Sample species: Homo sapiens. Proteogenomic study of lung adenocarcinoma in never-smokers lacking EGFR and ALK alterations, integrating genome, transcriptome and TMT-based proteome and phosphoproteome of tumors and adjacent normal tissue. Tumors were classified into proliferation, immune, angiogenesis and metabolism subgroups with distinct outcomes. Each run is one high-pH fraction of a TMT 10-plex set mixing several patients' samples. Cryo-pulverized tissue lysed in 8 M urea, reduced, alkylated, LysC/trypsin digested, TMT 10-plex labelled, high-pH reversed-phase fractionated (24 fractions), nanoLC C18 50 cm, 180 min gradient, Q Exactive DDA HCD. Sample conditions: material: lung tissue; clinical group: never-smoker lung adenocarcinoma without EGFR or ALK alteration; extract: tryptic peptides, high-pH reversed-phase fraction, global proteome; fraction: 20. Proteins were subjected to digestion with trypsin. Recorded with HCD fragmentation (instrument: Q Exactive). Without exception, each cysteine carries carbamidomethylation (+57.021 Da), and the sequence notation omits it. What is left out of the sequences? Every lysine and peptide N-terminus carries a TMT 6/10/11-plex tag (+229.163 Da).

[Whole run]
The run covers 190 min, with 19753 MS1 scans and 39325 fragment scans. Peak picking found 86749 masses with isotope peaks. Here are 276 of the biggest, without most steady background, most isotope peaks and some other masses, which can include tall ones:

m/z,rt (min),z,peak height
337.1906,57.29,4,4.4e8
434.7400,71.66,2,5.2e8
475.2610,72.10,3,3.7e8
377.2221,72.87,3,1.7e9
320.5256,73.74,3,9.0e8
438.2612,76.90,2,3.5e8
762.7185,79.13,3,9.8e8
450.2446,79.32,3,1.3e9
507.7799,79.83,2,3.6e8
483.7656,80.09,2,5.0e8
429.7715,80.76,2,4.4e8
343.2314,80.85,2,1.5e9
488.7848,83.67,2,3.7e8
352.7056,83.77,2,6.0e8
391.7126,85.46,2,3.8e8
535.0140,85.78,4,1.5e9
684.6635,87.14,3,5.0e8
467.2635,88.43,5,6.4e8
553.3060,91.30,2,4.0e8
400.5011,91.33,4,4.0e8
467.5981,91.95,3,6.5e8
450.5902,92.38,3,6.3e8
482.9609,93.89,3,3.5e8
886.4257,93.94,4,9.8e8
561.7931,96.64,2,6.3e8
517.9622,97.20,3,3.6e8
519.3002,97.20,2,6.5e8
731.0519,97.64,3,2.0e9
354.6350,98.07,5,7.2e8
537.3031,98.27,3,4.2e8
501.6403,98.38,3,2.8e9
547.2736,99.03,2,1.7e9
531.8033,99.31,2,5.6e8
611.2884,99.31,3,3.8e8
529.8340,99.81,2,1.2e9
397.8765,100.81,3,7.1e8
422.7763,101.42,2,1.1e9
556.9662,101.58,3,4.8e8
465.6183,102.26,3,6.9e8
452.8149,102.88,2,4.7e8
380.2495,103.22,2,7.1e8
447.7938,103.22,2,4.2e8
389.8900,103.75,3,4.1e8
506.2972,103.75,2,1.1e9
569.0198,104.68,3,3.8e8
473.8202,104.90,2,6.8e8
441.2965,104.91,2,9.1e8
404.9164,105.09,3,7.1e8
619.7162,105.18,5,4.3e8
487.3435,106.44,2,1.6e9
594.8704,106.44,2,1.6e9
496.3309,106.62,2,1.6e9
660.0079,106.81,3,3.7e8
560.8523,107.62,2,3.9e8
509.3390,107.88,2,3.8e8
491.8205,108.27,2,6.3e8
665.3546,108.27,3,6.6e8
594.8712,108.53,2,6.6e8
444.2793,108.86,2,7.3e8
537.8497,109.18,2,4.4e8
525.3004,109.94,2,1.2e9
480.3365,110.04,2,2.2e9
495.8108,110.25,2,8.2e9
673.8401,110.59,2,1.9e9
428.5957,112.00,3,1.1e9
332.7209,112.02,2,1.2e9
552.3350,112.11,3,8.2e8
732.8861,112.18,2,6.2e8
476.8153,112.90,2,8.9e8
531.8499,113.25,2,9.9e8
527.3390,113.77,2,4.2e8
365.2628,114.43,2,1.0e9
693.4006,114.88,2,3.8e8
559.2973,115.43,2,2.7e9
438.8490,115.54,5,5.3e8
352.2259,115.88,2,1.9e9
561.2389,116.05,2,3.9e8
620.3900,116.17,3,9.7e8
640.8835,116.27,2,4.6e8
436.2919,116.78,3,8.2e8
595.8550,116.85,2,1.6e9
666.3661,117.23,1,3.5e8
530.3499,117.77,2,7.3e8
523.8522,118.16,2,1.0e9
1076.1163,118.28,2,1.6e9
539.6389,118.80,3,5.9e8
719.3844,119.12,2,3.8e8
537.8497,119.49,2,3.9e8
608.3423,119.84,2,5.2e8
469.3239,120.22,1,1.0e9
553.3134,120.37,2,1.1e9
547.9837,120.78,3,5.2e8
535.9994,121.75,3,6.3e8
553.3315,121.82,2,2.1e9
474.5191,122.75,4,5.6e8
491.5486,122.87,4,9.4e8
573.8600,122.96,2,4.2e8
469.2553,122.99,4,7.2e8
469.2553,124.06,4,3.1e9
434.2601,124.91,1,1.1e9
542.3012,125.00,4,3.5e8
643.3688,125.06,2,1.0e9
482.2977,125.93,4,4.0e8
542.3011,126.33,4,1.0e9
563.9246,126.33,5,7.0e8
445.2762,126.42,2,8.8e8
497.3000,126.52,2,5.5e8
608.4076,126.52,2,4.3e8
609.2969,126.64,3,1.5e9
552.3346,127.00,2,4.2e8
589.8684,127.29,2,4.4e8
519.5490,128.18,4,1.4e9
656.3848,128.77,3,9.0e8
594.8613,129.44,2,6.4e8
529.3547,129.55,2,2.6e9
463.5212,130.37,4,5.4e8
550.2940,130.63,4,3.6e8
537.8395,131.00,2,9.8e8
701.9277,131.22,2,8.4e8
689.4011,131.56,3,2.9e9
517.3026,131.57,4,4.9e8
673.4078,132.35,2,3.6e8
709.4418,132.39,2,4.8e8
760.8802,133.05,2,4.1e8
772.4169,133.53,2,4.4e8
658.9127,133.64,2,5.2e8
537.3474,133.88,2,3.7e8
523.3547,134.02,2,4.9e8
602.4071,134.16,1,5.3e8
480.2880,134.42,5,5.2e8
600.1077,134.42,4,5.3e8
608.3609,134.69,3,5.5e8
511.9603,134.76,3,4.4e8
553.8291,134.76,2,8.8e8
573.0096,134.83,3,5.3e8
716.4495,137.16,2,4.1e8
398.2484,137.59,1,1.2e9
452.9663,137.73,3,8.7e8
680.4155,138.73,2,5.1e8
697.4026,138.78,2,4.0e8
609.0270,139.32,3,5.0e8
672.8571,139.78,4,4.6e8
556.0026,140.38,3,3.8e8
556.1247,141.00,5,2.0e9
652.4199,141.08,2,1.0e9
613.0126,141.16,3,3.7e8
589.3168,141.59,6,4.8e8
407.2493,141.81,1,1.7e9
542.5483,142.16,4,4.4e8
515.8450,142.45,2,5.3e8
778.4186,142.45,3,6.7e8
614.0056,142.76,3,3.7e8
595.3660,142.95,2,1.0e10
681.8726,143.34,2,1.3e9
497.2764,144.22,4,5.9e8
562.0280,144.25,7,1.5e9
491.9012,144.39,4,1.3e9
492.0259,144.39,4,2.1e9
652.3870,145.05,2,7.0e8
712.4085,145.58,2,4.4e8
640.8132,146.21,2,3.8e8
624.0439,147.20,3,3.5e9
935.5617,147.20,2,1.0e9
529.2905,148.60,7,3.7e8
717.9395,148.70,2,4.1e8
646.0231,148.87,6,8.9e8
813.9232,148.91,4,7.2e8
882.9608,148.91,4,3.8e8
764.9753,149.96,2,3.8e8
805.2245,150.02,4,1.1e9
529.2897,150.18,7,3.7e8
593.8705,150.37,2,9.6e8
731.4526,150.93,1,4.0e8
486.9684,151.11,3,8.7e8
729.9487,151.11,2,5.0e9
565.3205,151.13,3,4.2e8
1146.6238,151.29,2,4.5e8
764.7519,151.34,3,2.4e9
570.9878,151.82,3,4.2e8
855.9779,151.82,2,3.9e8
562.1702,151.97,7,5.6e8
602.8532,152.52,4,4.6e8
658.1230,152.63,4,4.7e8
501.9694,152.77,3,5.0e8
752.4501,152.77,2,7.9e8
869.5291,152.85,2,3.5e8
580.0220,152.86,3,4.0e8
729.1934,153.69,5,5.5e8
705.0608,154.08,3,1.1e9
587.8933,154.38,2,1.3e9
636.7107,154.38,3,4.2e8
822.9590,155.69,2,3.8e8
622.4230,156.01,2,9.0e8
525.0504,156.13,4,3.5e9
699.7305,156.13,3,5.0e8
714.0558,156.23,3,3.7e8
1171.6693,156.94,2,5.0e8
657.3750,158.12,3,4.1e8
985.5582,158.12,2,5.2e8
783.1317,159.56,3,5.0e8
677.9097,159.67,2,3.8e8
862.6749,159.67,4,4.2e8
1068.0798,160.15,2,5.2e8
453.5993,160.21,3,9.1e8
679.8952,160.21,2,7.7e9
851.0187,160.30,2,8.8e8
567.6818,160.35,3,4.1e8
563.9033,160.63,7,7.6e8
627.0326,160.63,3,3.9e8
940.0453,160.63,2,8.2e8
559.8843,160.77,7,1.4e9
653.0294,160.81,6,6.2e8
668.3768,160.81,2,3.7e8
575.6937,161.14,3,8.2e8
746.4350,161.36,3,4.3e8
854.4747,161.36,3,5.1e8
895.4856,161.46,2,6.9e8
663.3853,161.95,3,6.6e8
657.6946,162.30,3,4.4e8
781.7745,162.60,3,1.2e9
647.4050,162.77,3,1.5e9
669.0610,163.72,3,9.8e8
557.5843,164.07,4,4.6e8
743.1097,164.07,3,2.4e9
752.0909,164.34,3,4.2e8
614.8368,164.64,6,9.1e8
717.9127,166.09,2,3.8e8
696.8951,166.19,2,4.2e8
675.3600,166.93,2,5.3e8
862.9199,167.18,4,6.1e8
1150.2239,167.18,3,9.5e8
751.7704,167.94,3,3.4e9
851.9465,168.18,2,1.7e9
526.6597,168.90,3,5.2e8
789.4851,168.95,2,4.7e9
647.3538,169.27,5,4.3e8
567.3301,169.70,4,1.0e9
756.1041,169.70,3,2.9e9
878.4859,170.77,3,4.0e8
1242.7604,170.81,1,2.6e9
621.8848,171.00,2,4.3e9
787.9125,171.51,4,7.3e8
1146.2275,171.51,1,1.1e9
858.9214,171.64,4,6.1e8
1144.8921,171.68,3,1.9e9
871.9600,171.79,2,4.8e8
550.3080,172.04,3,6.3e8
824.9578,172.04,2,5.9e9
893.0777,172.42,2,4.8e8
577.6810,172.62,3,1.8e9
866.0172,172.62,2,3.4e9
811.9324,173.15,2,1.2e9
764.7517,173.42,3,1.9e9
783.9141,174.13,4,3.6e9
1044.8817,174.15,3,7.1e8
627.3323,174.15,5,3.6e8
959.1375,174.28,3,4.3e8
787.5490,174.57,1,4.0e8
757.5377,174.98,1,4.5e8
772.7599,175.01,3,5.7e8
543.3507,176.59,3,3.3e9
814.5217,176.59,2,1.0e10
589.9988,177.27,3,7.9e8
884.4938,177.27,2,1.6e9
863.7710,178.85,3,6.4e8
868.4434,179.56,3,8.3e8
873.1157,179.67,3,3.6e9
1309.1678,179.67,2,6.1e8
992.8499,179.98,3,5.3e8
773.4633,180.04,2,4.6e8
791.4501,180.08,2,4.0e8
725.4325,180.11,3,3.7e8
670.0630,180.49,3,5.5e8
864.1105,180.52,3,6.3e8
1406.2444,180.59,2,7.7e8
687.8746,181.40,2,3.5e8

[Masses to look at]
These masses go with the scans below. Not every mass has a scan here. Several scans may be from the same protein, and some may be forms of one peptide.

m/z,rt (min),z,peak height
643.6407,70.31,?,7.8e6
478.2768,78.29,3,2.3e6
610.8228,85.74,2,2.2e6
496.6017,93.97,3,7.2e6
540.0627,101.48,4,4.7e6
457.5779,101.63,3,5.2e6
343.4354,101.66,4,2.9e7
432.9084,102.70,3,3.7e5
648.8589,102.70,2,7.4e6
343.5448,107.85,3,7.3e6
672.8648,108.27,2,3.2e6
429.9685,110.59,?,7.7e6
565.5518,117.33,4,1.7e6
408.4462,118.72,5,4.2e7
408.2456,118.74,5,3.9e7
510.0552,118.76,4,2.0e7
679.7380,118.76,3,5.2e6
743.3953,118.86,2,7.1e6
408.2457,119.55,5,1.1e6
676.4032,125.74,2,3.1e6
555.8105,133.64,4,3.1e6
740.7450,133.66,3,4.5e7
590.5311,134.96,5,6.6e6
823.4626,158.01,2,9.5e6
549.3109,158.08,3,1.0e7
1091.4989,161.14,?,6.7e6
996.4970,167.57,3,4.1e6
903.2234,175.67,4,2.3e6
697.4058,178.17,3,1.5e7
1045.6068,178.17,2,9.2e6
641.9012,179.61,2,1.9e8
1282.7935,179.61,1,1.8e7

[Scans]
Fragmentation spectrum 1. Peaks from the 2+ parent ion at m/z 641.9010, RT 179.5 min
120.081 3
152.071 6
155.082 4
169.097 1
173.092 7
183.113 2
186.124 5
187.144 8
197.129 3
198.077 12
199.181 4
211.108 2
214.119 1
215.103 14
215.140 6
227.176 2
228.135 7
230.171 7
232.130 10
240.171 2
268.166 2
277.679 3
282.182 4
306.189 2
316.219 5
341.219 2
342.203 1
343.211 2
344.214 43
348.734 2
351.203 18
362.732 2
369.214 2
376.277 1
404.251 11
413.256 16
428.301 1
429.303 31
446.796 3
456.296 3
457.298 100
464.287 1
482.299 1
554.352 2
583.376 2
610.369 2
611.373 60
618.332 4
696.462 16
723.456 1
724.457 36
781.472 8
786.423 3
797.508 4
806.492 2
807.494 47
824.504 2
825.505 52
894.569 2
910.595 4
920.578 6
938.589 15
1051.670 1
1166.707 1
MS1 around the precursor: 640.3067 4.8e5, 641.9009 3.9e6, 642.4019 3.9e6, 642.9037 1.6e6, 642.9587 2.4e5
Rank 1: NIPGITLLNV
Conf.: confident, 99%
Peak annotations: 457.30: b2; 611.37: b4; 825.51: b6; 807.49: b6-H2O; 344.21: b1; 724.46: b5; 429.30: a2; 696.46: a5; 938.59: b7; 215.10: y2-NH3; 232.13: y2; 187.14: internal IT-CO; 228.14: internal LN; 230.17: cleaved tag; 215.14: internal IT; 920.58: b7-H2O; 316.22: a1; 155.08: internal PG; 797.51: a6; 199.18: internal LL-CO; 910.60: a7; 197.13: internal IT-H2O; 268.17: internal IPG; 227.18: internal LL; 369.21: internal PGIT; 554.35: b3; 583.38: a4; 341.22: internal LLN; 482.30: internal PGITL; 214.12: y2-H2O; 1051.67: b8

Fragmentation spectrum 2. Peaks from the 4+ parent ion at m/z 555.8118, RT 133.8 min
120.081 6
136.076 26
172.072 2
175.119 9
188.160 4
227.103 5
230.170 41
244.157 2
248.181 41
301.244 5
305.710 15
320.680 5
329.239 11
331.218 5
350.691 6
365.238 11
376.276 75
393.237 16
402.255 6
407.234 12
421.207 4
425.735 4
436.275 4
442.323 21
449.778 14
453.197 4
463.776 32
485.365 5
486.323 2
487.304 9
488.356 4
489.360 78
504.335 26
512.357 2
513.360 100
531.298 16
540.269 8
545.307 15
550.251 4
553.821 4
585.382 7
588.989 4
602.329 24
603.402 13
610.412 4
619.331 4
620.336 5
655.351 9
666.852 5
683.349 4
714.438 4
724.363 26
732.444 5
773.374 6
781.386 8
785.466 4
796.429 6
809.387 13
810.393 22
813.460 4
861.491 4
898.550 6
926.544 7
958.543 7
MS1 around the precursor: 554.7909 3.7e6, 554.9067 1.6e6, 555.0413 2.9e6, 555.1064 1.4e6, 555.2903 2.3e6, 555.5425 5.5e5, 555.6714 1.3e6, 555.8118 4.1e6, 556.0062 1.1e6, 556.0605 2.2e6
Rank 1: RGPCIIYNEDNGIIK
Conf.: confident, 99%
Peak annotations: 489.36: y2; 376.28: y1; 230.17: cleaved tag; 463.78: b6²⁺; 136.08: immonium Y; 724.36: b10²⁺; 602.33: b8²⁺; 545.31: b7²⁺; 407.23: b5²⁺; 781.39: b11²⁺; 926.54: b6; 898.55: a6; 350.69: b4²⁺; 796.43: b5-NH3; 666.85: b9²⁺; 785.47: a5; 813.46: b5; 683.35: b4-NH3

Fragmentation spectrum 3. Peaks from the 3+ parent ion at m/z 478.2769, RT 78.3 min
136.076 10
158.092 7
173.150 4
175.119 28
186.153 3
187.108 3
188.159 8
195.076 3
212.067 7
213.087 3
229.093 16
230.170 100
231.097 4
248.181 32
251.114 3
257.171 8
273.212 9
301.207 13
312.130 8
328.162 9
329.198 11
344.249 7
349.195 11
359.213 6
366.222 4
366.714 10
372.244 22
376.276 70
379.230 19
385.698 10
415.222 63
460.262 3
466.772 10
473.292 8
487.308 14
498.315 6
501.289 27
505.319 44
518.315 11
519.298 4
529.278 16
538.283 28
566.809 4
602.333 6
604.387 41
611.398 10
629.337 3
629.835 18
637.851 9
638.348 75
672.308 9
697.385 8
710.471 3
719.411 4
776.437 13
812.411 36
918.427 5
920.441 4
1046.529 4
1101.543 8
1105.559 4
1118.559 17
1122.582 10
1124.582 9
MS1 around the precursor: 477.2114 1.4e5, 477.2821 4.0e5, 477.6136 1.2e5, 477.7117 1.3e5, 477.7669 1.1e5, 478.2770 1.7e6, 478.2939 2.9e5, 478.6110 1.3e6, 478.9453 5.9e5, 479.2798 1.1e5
Rank 1: AAERGDVEK
Conf.: confident, 99%
Peak annotations: 230.17: cleaved tag; 376.28: y1; 415.22: b6²⁺; 505.32: y2; 604.39: y3; 812.41: b6-NH3; 501.29: b3; 372.24: b2; 529.28: b8²⁺; 487.31: y2-H2O; 301.21: b1; 776.44: y5; 349.20: b5-NH3²⁺; 329.20: b4²⁺; 466.77: y6²⁺; 273.21: a1; 697.39: b5-NH3; 473.29: a3; 344.25: a2; 566.81: y8²⁺; 719.41: y4

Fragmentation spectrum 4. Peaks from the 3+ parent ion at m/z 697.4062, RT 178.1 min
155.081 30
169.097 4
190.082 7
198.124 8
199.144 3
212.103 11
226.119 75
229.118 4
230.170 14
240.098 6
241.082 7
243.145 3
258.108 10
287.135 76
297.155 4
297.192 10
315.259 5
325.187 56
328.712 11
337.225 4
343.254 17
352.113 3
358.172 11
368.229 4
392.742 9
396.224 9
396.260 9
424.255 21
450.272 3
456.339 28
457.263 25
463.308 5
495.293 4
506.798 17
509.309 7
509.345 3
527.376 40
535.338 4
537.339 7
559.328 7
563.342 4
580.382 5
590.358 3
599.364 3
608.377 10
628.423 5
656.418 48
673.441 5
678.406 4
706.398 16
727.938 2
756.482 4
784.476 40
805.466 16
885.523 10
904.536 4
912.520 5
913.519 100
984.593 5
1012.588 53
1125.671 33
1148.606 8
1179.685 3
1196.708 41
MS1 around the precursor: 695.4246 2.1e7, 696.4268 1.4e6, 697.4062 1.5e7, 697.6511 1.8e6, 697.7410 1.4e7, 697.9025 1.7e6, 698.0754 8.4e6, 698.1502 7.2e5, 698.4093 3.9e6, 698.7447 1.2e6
Rank 1: LLAEQEVLAPQVVLAPGGG
Conf.: confident, 99%
Peak annotations: 913.52: b6; 287.14: y4; 226.12: internal PQ; 325.19: internal PQV; 1012.59: b7; 656.42: b4; 1196.71: b9; 527.38: b3; 784.48: b5; 1125.67: b8; 155.08: internal PG; 456.34: b2; 424.26: internal PQVV; 343.25: b1; 230.17: cleaved tag; 358.17: y5; 212.10: internal PGG; 258.11: internal EQ; 885.52: a6; 608.38: internal PQVVLA; 396.22: internal APQV; 198.12: internal PQ-CO; 190.08: y3; 537.34: internal PQVVL; 240.10: internal EQ-H2O; 628.42: a4; 315.26: a1; 984.59: a7; 297.16: internal APQ; 756.48: a5; 169.10: internal AP; 229.12: internal EV; 1179.69: b9-NH3; 199.14: internal VV

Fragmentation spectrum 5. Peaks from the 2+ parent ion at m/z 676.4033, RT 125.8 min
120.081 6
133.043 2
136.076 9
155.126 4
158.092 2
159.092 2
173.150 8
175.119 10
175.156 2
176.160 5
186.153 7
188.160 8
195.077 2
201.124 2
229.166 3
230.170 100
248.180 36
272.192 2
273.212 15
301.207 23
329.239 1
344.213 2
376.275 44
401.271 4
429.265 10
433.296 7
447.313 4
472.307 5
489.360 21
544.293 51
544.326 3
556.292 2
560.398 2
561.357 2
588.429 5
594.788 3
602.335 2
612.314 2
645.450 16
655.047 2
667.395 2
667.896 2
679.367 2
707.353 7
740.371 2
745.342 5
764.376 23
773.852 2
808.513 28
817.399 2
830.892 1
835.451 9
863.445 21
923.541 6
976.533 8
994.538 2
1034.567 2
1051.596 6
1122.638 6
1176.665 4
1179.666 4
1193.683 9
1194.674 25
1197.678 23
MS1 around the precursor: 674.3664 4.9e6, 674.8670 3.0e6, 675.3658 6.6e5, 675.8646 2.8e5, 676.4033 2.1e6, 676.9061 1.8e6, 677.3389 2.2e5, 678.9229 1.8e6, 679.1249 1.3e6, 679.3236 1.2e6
Rank 1: AQDYGVLK
Conf.: confident, 99%
Peak annotations: 230.17: cleaved tag; 544.29: b3; 376.28: y1; 808.51: y5; 301.21: b1; 764.38: b5; 489.36: y2; 863.45: b6; 645.45: y4; 273.21: a1; 429.27: b2; 835.45: a6; 136.08: immonium Y; 976.53: b7; 707.35: b4; 923.54: y6; 1051.60: y7; 588.43: y3; 401.27: a2; 1034.57: y7-NH3; 667.90: precursor-NH3²⁺; 667.40: precursor-H2O²⁺

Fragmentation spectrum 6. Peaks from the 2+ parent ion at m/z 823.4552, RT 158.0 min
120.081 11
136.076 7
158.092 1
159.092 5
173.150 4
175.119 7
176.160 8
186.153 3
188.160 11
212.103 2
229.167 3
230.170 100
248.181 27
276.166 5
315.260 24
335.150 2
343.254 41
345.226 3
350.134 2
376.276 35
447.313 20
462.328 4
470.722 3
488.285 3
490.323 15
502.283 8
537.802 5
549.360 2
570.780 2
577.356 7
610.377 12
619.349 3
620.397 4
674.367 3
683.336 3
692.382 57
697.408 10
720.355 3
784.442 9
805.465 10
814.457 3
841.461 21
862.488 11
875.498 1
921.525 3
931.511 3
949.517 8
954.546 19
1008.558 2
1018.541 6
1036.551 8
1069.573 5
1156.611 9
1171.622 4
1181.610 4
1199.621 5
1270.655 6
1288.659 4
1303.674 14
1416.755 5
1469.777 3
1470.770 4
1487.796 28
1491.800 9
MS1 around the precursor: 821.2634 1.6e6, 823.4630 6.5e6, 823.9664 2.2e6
Rank 1: LFSDLGSSYAK
Conf.: fairly confident, 90%
Peak annotations: 230.17: cleaved tag; 692.38: b4; 343.25: b1; 376.28: y1; 315.26: a1; 841.46: y6; 447.31: y2; 954.55: y7; 490.32: b2; 1303.67: y10; 610.38: y3; 862.49: b6; 120.08: immonium F; 805.47: b5; 697.41: y4; 1156.61: y9; 784.44: y5; 949.52: b7; 1036.55: b8; 577.36: b3; 136.08: immonium Y; 1018.54: b8-H2O; 1270.66: b10; 1069.57: y8; 1199.62: b9; 462.33: a2; 1181.61: b9-H2O; 1171.62: a9; 814.46: precursor-H2O²⁺; 931.51: b7-H2O; 674.37: b4-H2O; 921.53: a7; 1008.56: a8; 350.13: internal FSD; 549.36: a3

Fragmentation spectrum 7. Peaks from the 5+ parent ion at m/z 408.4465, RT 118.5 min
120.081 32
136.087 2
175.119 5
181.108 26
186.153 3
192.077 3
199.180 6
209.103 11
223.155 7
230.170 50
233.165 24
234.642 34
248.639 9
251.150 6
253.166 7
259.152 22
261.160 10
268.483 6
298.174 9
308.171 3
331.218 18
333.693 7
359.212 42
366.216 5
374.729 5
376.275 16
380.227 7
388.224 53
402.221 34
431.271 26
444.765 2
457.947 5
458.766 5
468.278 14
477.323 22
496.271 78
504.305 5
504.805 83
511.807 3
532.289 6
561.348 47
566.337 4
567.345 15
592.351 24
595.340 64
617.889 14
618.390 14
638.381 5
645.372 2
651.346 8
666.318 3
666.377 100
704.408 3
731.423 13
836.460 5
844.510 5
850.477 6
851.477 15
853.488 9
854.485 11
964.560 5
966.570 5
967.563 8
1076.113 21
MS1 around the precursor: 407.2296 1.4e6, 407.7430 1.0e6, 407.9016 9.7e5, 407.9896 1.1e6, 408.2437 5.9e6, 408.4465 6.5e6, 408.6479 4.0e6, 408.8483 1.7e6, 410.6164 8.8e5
Rank 1: EHVAHLLFLRDTK via the M+1 peak
Conf.: confident, 99%
Peak annotations: 666.38: b4; 504.81: y6²⁺; 496.27: b2; 595.34: b3; 230.17: cleaved tag; 561.35: y7²⁺; 359.21: b1; 402.22: b5²⁺; 120.08: immonium F; 431.27: y5²⁺; 181.11: internal AH-CO; 233.17: internal LF-CO; 592.35: y3; 477.32: y2; 331.22: a1; 376.28: y1; 567.35: a3; 618.39: y8²⁺+i; 468.28: a2; 617.89: y8²⁺; 731.42: y4-NH3; 209.10: internal AH; 261.16: internal LF; 298.17: b3²⁺; 248.64: b2²⁺; 333.69: b4²⁺; 223.16: internal HL-CO; 532.29: internal FLRD; 268.48: b5³⁺; 251.15: internal HL; 366.22: y4-NH3²⁺; 844.51: y5-NH3; 457.95: y9³⁺; 374.73: y4²⁺; 638.38: a4; 458.77: b6²⁺; 308.17: internal HVA

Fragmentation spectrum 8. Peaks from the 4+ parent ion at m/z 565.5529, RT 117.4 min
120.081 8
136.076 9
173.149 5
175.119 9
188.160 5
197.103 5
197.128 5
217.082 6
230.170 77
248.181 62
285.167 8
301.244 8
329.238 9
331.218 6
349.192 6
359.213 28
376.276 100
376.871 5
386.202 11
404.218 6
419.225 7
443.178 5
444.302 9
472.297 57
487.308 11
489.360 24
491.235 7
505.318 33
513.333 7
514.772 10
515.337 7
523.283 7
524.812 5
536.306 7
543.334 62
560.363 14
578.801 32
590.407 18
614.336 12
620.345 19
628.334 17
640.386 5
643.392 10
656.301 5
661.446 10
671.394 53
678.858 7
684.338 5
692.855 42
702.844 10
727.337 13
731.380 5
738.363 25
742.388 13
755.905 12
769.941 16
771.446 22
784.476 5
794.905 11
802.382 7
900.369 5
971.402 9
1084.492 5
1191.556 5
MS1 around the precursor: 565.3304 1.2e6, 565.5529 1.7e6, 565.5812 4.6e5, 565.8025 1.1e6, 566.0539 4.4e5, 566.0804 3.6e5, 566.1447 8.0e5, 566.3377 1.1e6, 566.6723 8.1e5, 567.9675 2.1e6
Rank 1: ELAQIAGRPTEDEDEK
Conf.: confident, 99%
Peak annotations: 376.28: y1; 230.17: cleaved tag; 543.33: b3; 472.30: b2; 671.39: b4; 505.32: y2; 359.21: b1; 738.36: y11²⁺; 620.35: y3; 755.91: b12²⁺; 794.91: y12²⁺; 487.31: y2-H2O; 702.84: y10²⁺; 444.30: a2; 285.17: internal AGR; 515.34: a3; 331.22: a1; 784.48: b5; 731.38: y4-H2O; 443.18: internal PTED; 1191.56: y8

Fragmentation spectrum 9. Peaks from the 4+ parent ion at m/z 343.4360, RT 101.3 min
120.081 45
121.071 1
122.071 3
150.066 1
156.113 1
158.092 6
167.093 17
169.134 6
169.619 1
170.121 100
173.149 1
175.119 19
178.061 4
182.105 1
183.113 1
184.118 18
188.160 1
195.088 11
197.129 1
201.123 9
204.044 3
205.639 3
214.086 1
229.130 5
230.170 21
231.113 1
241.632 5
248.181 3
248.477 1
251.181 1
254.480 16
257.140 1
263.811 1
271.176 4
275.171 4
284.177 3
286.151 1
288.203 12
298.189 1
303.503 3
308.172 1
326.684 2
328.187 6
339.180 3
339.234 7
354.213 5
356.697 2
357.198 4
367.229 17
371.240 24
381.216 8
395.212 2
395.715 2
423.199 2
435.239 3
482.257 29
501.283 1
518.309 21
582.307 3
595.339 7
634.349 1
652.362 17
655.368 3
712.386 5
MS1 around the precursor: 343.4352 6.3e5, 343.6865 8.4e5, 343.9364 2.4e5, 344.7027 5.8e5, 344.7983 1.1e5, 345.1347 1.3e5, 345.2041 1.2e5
Rank 1: HDLGHFM(ox)LR
Conf.: confident, 99%
Peak annotations: 120.08: immonium F; 482.26: b2; 371.24: y3-CH4SO; 518.31: y4-CH4SO; 230.17: cleaved tag; 175.12: y1; 184.12: b1²⁺; 652.36: b4; 367.23: b1; 288.20: y2; 595.34: b3; 339.23: a1; 158.09: y1-NH3; 241.63: b2²⁺; 712.39: y6-CH4SO; 271.18: y2-NH3; 582.31: y4; 435.24: y3; 339.18: precursor-NH3⁴⁺; 655.37: y5-CH4SO; 326.68: b4²⁺; 423.20: internal DLGH; 395.21: b5²⁺; 634.35: b4-H2O; 263.81: b5³⁺; 308.17: internal LGH

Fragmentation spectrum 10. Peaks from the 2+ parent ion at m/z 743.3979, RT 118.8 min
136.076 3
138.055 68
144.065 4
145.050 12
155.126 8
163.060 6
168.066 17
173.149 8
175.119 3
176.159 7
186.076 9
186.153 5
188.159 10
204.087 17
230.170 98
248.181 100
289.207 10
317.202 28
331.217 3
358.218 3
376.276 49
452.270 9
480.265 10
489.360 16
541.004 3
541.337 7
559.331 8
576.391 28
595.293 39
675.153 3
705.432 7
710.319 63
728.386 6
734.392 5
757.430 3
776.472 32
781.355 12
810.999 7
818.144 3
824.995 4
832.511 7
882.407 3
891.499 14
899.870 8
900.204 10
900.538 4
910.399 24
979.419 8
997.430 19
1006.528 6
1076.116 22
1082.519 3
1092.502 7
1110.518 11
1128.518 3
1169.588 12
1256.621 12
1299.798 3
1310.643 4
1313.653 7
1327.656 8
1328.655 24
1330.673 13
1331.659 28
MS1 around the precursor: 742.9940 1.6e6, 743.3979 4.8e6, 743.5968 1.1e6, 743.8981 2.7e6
Rank 1: SYDDAESLK
Conf.: confident, 99%
Peak annotations: 230.17: cleaved tag; 710.32: b4; 376.28: y1; 595.29: b3; 776.47: y5; 576.39: y3; 317.20: b1; 910.40: b6; 997.43: b7; 489.36: y2; 891.50: y6; 781.36: b5; 1169.59: y8; 1110.52: b8; 480.27: b2; 289.21: a1; 452.27: a2; 979.42: b7-H2O; 1092.50: b8-H2O; 705.43: y4; 1006.53: y7; 734.39: precursor-H2O²⁺; 136.08: immonium Y; 882.41: a6; 1082.52: a8

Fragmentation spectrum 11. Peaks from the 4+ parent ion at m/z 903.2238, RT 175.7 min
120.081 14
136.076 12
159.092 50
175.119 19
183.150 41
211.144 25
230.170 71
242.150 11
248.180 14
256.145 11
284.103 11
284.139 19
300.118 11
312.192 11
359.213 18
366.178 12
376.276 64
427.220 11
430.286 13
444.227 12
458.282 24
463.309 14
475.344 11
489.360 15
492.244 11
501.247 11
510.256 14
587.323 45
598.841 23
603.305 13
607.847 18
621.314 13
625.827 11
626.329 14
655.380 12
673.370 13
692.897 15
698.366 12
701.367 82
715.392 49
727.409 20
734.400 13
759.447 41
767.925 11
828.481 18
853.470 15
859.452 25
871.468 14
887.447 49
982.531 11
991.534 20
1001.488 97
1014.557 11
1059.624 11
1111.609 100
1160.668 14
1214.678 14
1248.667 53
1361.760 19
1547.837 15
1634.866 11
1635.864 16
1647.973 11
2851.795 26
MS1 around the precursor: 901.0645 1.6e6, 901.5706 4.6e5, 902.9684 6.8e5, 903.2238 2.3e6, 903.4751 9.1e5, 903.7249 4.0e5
Rank 1: EVENWNPLTDTVPIHSWIHPWLPLMQAR via the M+1 peak
Conf.: confident, 99%
Peak annotations: 1111.61: y9; 1001.49: b6; 701.37: b4; 230.17: cleaved tag; 1248.67: y10; 159.09: immonium W; 887.45: b5; 715.39: y6; 587.32: b3; 183.15: internal PL-CO; 211.14: internal PL; 859.45: a5; 458.28: b2; 991.53: y16²⁺; 175.12: y1; 1361.76: y11; 284.14: internal PW; 828.48: y7; 359.21: b1; 1635.86: y13+i; 1547.84: y12; 673.37: a4; 734.40: internal PIHSWI; 621.31: internal PIHSW; 430.29: a2; 444.23: internal LMQA; 698.37: y6-NH3; 1634.87: y13; 427.22: internal PLTD; 256.15: internal PW-CO; 1014.56: y8; 312.19: internal PLT; 982.53: y16-H2O²⁺

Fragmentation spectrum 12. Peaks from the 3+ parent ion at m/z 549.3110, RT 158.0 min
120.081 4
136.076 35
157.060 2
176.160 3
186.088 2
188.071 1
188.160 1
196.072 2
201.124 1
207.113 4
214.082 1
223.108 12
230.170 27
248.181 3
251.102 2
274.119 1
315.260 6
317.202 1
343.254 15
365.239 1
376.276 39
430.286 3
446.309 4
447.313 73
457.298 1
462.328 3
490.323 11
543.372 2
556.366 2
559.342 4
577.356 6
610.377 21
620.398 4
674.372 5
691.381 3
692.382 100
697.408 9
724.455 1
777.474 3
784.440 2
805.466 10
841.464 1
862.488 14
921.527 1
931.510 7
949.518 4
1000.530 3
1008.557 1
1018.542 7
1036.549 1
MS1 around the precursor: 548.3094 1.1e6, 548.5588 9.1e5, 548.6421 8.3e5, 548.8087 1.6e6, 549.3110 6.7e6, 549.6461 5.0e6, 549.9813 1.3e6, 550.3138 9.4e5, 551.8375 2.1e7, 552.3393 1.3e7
The same neutral mass as scan 6, at another charge and at about the same time. Shared peaks include scan 6's b7, b8, y1, y2, y3, y4, y5 and y6.
Rank 1: LFSDLGSSYAK
Conf.: confident, 99%
Peak annotations: 692.38: b4; 447.31: y2; 376.28: y1; 136.08: immonium Y; 230.17: cleaved tag; 610.38: y3; 343.25: b1; 862.49: b6; 223.11: internal SY-CO; 490.32: b2; 805.47: b5; 697.41: y4; 931.51: b7-H2O; 1018.54: b8-H2O; 315.26: a1; 577.36: b3; 674.37: b4-H2O; 949.52: b7; 120.08: immonium F; 559.34: b3-H2O; 430.29: y2-NH3; 462.33: a2; 777.47: a5; 251.10: internal SY; 784.44: y5; 1036.55: b8; 841.46: y6; 921.53: a7; 1008.56: a8

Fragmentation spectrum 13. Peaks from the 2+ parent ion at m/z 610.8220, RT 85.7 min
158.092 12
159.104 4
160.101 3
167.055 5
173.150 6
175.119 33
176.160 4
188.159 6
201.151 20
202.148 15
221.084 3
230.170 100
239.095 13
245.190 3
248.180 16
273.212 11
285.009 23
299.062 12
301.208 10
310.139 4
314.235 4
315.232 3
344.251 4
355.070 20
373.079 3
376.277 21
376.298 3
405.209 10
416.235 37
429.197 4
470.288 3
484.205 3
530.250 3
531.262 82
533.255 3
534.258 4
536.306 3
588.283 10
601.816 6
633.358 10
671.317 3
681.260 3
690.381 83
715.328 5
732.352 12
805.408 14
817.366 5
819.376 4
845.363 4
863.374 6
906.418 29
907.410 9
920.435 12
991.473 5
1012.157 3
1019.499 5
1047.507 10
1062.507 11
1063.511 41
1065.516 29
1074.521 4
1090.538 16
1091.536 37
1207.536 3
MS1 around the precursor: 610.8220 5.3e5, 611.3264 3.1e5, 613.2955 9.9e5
Rank 1: ADDGPCK
Conf.: confident, 99%
Peak annotations: 230.17: cleaved tag; 690.38: y4; 531.26: b3; 416.24: b2; 376.28: y1; 805.41: y5; 920.44: y6; 273.21: a1; 633.36: y3; 301.21: b1; 588.28: b4; 601.82: precursor-H2O²⁺; 817.37: a6; 845.36: b6; 536.31: y2

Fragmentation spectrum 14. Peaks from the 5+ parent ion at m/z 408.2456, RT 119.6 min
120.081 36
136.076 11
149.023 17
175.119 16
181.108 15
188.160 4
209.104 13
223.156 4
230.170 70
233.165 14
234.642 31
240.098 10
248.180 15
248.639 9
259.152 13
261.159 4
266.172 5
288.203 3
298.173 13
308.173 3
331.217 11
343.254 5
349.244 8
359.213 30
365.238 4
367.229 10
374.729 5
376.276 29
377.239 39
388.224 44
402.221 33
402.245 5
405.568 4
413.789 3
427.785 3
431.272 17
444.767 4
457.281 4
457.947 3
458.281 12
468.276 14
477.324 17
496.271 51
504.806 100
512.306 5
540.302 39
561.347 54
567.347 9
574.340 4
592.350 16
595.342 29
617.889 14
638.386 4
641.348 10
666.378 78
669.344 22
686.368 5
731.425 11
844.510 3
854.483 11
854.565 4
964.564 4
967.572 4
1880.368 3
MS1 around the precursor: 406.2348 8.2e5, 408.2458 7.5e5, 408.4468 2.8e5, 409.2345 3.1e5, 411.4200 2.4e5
Rank 1: EHVAHLLFLRDTK
Conf.: confident, 99%
Peak annotations: 504.81: y6²⁺; 666.38: b4; 230.17: cleaved tag; 561.35: y7²⁺; 496.27: b2; 120.08: immonium F; 402.22: b5²⁺; 359.21: b1; 376.28: y1; 595.34: b3; 477.32: y2; 431.27: y5²⁺; 592.35: y3; 181.11: internal AH-CO; 617.89: y8²⁺; 233.17: internal LF-CO; 468.28: a2; 298.17: b3²⁺; 209.10: internal AH; 731.43: y4-NH3; 331.22: a1; 567.35: a3; 248.64: b2²⁺; 374.73: y4²⁺; 638.39: a4; 261.16: internal LF; 574.34: y3-H2O; 844.51: y5-NH3; 308.17: internal HVA; 457.95: y9³⁺

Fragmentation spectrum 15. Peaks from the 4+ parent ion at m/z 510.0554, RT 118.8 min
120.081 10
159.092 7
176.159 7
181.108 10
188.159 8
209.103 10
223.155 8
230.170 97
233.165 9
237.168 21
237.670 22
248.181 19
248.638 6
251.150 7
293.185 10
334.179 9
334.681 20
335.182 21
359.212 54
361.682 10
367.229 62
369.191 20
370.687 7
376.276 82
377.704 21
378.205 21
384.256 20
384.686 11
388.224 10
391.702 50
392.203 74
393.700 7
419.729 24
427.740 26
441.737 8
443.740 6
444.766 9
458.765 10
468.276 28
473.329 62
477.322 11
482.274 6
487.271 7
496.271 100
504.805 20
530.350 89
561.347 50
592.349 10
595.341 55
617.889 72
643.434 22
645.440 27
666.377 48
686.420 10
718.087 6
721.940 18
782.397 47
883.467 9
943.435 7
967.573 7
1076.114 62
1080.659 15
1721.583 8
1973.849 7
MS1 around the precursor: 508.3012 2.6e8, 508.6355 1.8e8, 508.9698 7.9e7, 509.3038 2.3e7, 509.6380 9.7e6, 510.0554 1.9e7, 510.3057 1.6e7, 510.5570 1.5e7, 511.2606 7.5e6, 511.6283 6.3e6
The same neutral mass as scan 14, at another charge. Recurring here: scan 14's b3, b4, y1, y2, y3, y6²⁺, y7²⁺ and y8²⁺.
Rank 1: EHVAHLLFLRDTK
Conf.: confident, 99%
Peak annotations: 496.27: b2; 230.17: cleaved tag; 376.28: y1; 617.89: y8²⁺; 595.34: b3; 359.21: b1; 561.35: y7²⁺; 666.38: b4; 468.28: a2; 504.81: y6²⁺; 721.94: y10²⁺; 477.32: y2; 592.35: y3; 120.08: immonium F; 686.42: y9²⁺; 458.77: b6²⁺; 248.64: b2²⁺

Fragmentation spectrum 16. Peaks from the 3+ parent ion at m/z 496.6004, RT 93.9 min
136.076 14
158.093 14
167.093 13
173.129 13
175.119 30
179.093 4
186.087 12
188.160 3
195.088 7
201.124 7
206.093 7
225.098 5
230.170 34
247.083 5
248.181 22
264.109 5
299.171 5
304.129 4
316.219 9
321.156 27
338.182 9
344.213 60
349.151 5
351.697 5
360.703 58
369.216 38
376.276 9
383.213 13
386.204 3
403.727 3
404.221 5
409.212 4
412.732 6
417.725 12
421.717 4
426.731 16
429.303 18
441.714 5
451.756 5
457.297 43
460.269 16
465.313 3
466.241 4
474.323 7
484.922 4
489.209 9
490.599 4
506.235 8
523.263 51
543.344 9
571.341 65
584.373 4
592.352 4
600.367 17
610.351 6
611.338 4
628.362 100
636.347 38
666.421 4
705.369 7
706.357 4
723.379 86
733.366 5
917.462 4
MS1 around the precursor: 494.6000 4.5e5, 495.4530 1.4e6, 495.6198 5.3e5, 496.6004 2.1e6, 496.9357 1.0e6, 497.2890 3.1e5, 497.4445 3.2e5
Rank 1: NLNGHSIGQYR
Conf.: confident, 99%
Peak annotations: 628.36: b4; 723.38: y6; 571.34: b3; 344.21: b1; 523.26: y4; 457.30: b2; 636.35: y5; 230.17: cleaved tag; 175.12: y1; 321.16: y2-NH3; 429.30: a2; 600.37: a4; 426.73: b6²⁺; 136.08: immonium Y; 158.09: y1-NH3; 167.09: internal GH-CO; 173.13: internal SI-CO; 383.21: b5²⁺; 186.09: internal GQ; 417.73: b6-H2O²⁺; 338.18: y2; 316.22: a1; 543.34: a3; 506.24: y4-NH3; 705.37: y6-H2O; 195.09: internal GH; 201.12: internal SI; 610.35: b4-H2O; 225.10: internal HS; 349.15: internal GQY; 299.17: internal IGQ; 706.36: y6-NH3; 611.34: b4-NH3; 421.72: y7-H2O²⁺; 466.24: y3; 917.46: y8; 490.60: precursor-H2O³⁺; 386.20: internal SIGQ

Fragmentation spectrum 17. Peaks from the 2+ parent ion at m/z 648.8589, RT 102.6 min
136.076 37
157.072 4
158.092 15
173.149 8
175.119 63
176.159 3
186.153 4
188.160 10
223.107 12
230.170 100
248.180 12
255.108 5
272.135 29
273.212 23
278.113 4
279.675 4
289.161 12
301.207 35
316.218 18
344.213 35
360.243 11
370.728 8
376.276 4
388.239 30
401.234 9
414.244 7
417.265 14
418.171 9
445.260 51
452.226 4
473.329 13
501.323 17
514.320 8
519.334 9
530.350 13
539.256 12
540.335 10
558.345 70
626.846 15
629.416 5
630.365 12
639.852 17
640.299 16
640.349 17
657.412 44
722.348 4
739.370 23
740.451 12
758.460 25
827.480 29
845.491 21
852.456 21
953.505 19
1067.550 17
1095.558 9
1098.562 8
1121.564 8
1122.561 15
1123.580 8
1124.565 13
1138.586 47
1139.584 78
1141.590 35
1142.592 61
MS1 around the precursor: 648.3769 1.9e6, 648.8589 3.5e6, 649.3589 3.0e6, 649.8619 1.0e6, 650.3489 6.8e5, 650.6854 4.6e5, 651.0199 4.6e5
Rank 1: NTIVTSYNR
Conf.: confident, 99%
Peak annotations: 230.17: cleaved tag; 558.35: b3; 175.12: y1; 445.26: b2; 657.41: b4; 136.08: immonium Y; 344.21: b1; 827.48: b6-H2O; 272.14: y2-NH3; 758.46: b5; 739.37: y6; 845.49: b6; 852.46: y7; 953.51: y8; 316.22: a1; 639.85: precursor-H2O²⁺; 640.35: precursor-NH3²⁺; 640.30: y5; 158.09: y1-NH3; 417.27: a2; 530.35: a3; 539.26: y4; 740.45: b5-H2O; 289.16: y2; 540.34: b3-H2O; 629.42: a4; 722.35: y6-NH3; 278.11: internal YN; 452.23: y3

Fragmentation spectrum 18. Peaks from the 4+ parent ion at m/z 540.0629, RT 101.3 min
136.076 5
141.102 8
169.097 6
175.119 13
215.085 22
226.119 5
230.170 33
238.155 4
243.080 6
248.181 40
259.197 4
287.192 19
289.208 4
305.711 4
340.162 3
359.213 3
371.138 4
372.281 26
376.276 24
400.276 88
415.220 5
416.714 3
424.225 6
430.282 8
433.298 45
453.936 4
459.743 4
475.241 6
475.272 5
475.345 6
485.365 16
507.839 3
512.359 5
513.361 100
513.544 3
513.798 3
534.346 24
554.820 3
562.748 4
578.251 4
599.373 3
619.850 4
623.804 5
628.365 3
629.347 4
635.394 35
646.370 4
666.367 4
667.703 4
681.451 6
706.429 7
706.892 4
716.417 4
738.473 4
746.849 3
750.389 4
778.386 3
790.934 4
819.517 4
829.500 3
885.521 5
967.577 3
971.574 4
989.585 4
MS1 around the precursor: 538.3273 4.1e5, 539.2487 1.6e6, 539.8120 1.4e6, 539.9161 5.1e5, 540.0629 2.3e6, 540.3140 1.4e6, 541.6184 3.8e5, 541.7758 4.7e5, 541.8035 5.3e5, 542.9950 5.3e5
Rank 1: GLIPAGTQHSM(ox)IATTGK
Conf.: fairly confident, 90%
Peak annotations: 513.36: b3; 400.28: b2; 433.30: y2; 635.39: y4; 230.17: cleaved tag; 372.28: a2; 534.35: y3; 376.28: y1; 287.19: b1; 485.37: a3; 141.10: internal PA-CO; 706.43: y5; 681.45: b5; 169.10: internal PA; 226.12: internal PAG; 989.59: y8-CH4SO; 738.47: b6; 259.20: a1; 819.52: y6; 967.58: b8

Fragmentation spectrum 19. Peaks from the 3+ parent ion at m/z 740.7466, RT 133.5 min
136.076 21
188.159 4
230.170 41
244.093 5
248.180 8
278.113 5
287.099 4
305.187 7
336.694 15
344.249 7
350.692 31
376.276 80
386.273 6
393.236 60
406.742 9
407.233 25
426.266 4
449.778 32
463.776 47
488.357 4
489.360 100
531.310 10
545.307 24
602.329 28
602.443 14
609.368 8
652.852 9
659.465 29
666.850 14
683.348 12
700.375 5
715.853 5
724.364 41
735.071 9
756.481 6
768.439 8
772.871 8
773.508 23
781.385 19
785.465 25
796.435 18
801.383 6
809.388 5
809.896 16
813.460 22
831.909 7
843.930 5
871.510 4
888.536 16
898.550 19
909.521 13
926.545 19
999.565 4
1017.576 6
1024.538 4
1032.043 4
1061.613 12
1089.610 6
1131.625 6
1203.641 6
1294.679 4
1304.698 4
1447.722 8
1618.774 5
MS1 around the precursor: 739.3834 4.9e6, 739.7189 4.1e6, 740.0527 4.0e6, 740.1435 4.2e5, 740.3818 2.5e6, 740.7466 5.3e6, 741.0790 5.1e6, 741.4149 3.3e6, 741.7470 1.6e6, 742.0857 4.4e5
Same neutral mass as scan 2, in a different charge state and at about the same time. Recurring here: scan 2's b6²⁺, b7²⁺, b8²⁺, b9²⁺, b10²⁺, b11²⁺, y1 and y2.
Rank 1: RGPCIIYNEDNGIIK
Conf.: confident, 99%
Peak annotations: 489.36: y2; 376.28: y1; 463.78: b6²⁺; 724.36: b10²⁺; 230.17: cleaved tag; 350.69: b4²⁺; 659.47: y4; 602.33: b8²⁺; 785.47: a5; 407.23: b5²⁺; 545.31: b7²⁺; 773.51: y5; 813.46: b5; 136.08: immonium Y; 898.55: a6; 781.39: b11²⁺; 926.55: b6; 796.44: b5-NH3; 809.90: b12²⁺; 888.54: y6; 602.44: y3; 666.85: b9²⁺; 909.52: b6-NH3; 683.35: b4-NH3; 1061.61: a7; 735.07: precursor-NH3³⁺; 772.87: b11-NH3²⁺; 1447.72: b10; 801.38: b12-NH3²⁺; 1131.63: y8; 386.27: b1; 1203.64: b8; 1089.61: b7; 1017.58: y7; 756.48: y5-NH3; 278.11: internal YN; 715.85: b10-NH3²⁺; 700.38: b4; 1618.77: b12; 244.09: internal NE; 287.10: internal DNG; 871.51: y6-NH3; 999.57: y7-H2O; 426.27: b2-NH3; 1294.68: y9

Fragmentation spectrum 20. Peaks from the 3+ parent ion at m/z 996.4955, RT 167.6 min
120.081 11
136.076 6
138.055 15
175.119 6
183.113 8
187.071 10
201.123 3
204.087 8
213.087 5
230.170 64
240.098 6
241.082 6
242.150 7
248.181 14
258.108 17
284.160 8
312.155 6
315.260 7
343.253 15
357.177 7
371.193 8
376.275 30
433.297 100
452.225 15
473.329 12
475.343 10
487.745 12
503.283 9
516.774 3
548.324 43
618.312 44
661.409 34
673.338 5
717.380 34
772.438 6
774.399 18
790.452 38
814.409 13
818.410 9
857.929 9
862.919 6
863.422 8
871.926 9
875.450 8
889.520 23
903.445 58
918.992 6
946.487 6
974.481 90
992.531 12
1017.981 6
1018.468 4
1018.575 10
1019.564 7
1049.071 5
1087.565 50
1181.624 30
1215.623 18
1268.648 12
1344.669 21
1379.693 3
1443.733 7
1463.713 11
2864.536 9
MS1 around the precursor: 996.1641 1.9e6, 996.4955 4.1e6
Rank 1: LCDVGEAIQEVM(ox)ESYEVEIDGK
Conf.: confident, 99%
Peak annotations: 433.30: y2; 974.48: b7; 230.17: cleaved tag; 903.45: b6; 1087.57: b8; 618.31: b3; 548.32: y3; 790.45: y5; 717.38: b4; 661.41: y4; 376.28: y1; 1181.62: y8; 889.52: y6; 1344.67: b10; 774.40: b5; 1215.62: b9; 258.11: internal QE; 343.25: b1; 1268.65: y9; 187.07: internal GE; 503.28: b2; 875.45: a6; 371.19: internal IQE; 1443.73: b11; 357.18: internal QEV; 315.26: a1; 242.15: internal IQ; 946.49: a7; 772.44: y5-H2O; 136.08: immonium Y; 240.10: internal QE-H2O; 1379.69: y10-H2O

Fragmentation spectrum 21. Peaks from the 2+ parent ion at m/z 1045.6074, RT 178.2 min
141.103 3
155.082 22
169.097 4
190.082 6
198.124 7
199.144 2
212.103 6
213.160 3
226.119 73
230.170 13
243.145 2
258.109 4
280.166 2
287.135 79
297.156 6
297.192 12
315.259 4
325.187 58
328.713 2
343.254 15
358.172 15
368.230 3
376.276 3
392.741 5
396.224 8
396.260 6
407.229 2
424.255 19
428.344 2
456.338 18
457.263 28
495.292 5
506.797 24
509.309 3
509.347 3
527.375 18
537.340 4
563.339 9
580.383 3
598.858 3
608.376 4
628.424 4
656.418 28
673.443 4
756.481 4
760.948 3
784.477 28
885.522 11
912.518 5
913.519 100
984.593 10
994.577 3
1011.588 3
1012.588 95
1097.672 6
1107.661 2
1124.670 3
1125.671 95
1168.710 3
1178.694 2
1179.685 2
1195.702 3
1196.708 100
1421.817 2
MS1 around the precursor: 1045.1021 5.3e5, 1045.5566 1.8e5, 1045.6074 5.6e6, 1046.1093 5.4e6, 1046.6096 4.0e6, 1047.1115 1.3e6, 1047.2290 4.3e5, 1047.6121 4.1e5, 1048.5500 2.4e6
Same neutral mass as scan 4, in a different charge state and at about the same time. The peaks in common include scan 4's b5, b6, b7, b8, b9, y3, y4 and y5.
Rank 1: LLAEQEVLAPQVVLAPGGG
Conf.: confident, 99%
Peak annotations: 1196.71: b9; 913.52: b6; 1012.59: b7; 1125.67: b8; 287.14: y4; 226.12: internal PQ; 325.19: internal PQV; 784.48: b5; 656.42: b4; 155.08: internal PG; 424.26: internal PQVV; 456.34: b2; 527.38: b3; 343.25: b1; 358.17: y5; 230.17: cleaved tag; 885.52: a6; 984.59: a7; 396.22: internal APQV; 198.12: internal PQ-CO; 190.08: y3; 297.16: internal APQ; 212.10: internal PGG; 1097.67: a8; 169.10: internal AP; 537.34: internal PQVVL; 628.42: a4; 315.26: a1; 608.38: internal PQVVLA; 258.11: internal EQ; 756.48: a5; 1168.71: a9; 213.16: internal VL; 994.58: b7-H2O; 141.10: internal AP-CO; 1179.69: b9-NH3; 1178.69: b9-H2O; 1421.82: b11; 199.14: internal VV; 428.34: a2; 1107.66: b8-H2O

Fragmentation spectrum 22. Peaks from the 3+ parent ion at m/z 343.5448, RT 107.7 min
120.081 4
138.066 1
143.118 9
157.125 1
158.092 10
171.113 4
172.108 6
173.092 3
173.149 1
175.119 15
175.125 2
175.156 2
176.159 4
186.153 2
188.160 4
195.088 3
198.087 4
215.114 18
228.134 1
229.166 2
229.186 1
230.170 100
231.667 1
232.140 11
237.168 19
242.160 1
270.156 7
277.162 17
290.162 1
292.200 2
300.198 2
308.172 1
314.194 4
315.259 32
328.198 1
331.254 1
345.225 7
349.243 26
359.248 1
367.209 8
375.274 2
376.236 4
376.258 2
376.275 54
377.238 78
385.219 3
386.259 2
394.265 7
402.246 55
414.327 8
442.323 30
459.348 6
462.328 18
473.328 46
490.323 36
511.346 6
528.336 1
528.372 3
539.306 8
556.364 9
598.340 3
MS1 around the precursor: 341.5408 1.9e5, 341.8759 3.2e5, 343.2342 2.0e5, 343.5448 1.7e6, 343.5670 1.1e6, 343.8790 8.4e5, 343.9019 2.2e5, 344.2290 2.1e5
Rank 1: FIHGIGR
Conf.: confident, 99%
Peak annotations: 230.17: cleaved tag; 377.24: b1; 402.25: y4; 490.32: b2; 349.24: a1; 215.11: y2-NH3; 462.33: a2; 175.12: y1; 232.14: y2; 158.09: y1-NH3; 143.12: internal GI-CO; 539.31: y5; 345.23: y3; 270.16: y5²⁺; 120.08: immonium F; 171.11: internal GI; 314.19: b3²⁺; 385.22: y4-NH3; 195.09: internal HG; 308.17: internal IHG; 228.13: internal GIG; 328.20: y3-NH3

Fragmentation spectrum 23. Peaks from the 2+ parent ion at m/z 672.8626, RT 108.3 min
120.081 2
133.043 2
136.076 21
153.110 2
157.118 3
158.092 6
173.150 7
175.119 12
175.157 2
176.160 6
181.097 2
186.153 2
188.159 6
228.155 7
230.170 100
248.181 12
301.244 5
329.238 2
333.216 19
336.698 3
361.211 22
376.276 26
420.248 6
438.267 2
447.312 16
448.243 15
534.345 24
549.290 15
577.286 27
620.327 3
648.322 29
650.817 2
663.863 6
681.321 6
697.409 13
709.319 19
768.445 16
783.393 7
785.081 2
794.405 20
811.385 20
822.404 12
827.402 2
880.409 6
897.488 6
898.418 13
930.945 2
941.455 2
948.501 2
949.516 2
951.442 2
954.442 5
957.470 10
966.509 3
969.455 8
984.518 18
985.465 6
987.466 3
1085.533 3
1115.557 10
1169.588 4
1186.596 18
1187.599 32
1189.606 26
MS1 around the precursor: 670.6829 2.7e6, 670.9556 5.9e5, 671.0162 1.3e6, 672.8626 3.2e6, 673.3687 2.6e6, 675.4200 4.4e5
Rank 1: MSEAYSAK
Conf.: confident, 99%
Peak annotations: 230.17: cleaved tag; 648.32: b4; 577.29: b3; 376.28: y1; 534.35: y3; 361.21: b1; 136.08: immonium Y; 811.39: b5; 333.22: a1; 984.52: y7; 447.31: y2; 768.45: y5; 549.29: a3; 448.24: b2; 697.41: y4; 898.42: b6; 969.46: b7; 783.39: a5; 420.25: a2; 663.86: precursor-H2O²⁺; 880.41: b6-H2O; 897.49: y6; 620.33: a4; 966.51: y7-H2O; 951.44: b7-H2O; 941.46: a7

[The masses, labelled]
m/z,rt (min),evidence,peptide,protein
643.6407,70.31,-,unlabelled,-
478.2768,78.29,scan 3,AAERGDVEK,UACA
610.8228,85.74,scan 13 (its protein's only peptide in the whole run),ADDGPCK,TFPI (rests on one peptide)
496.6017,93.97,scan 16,NLNGHSIGQYR,METAP2
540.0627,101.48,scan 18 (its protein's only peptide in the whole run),GLIPAGTQHSM(ox)IATTGK,PRRC2C (rests on one peptide)
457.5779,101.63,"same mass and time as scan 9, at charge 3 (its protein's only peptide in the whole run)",HDLGHFM(ox)LR,BLVRB (rests on one peptide)
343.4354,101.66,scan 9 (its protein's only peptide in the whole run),HDLGHFM(ox)LR,BLVRB (rests on one peptide)
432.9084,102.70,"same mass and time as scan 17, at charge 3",NTIVTSYNR,ACO2
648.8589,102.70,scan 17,NTIVTSYNR,ACO2
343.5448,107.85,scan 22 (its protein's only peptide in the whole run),FIHGIGR,SEPSECS (rests on one peptide)
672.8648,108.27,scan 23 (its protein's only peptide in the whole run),MSEAYSAK,DPYD (rests on one peptide)
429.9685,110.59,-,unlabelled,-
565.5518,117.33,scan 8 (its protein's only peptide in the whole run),ELAQIAGRPTEDEDEK,PPM1G (rests on one peptide)
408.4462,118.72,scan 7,EHVAHLLFLRDTK via the M+1 peak,ORM2
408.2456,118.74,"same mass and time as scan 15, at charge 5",EHVAHLLFLRDTK,ORM2
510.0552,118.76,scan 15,EHVAHLLFLRDTK,ORM2
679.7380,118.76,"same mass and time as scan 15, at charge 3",EHVAHLLFLRDTK,ORM2
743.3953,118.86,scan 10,SYDDAESLK,TOP2B
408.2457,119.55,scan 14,EHVAHLLFLRDTK,ORM2
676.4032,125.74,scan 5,AQDYGVLK,PRDX1
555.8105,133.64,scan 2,RGPCIIYNEDNGIIK,RPL4
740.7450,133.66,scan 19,RGPCIIYNEDNGIIK,RPL4
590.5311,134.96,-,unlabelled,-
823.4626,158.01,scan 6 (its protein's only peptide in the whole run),LFSDLGSSYAK,FAM3D (rests on one peptide)
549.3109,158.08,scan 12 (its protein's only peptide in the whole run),LFSDLGSSYAK,FAM3D (rests on one peptide)
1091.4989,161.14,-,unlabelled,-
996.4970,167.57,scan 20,LCDVGEAIQEVM(ox)ESYEVEIDGK,METAP2
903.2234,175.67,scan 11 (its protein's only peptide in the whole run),EVENWNPLTDTVPIHSWIHPWLPLMQAR via the M+1 peak,TFIP11 (rests on one peptide)
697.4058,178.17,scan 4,LLAEQEVLAPQVVLAPGGG,MAN2B1
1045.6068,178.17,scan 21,LLAEQEVLAPQVVLAPGGG,MAN2B1
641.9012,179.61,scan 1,NIPGITLLNV,RPL4
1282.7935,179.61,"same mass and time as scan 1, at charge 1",NIPGITLLNV,RPL4

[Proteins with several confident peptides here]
- Scans 1, 2 and 19: 2 peptides of Large ribosomal subunit protein uL4 (RPL4, P36578). These scans cover residues 205-219 and 223-232 of its 427 residues.
- Scans 16 and 20: 2 peptides of Methionine aminopeptidase 2 (METAP2, P50579). These scans cover residues 297-318 and 327-337 of its 478 residues.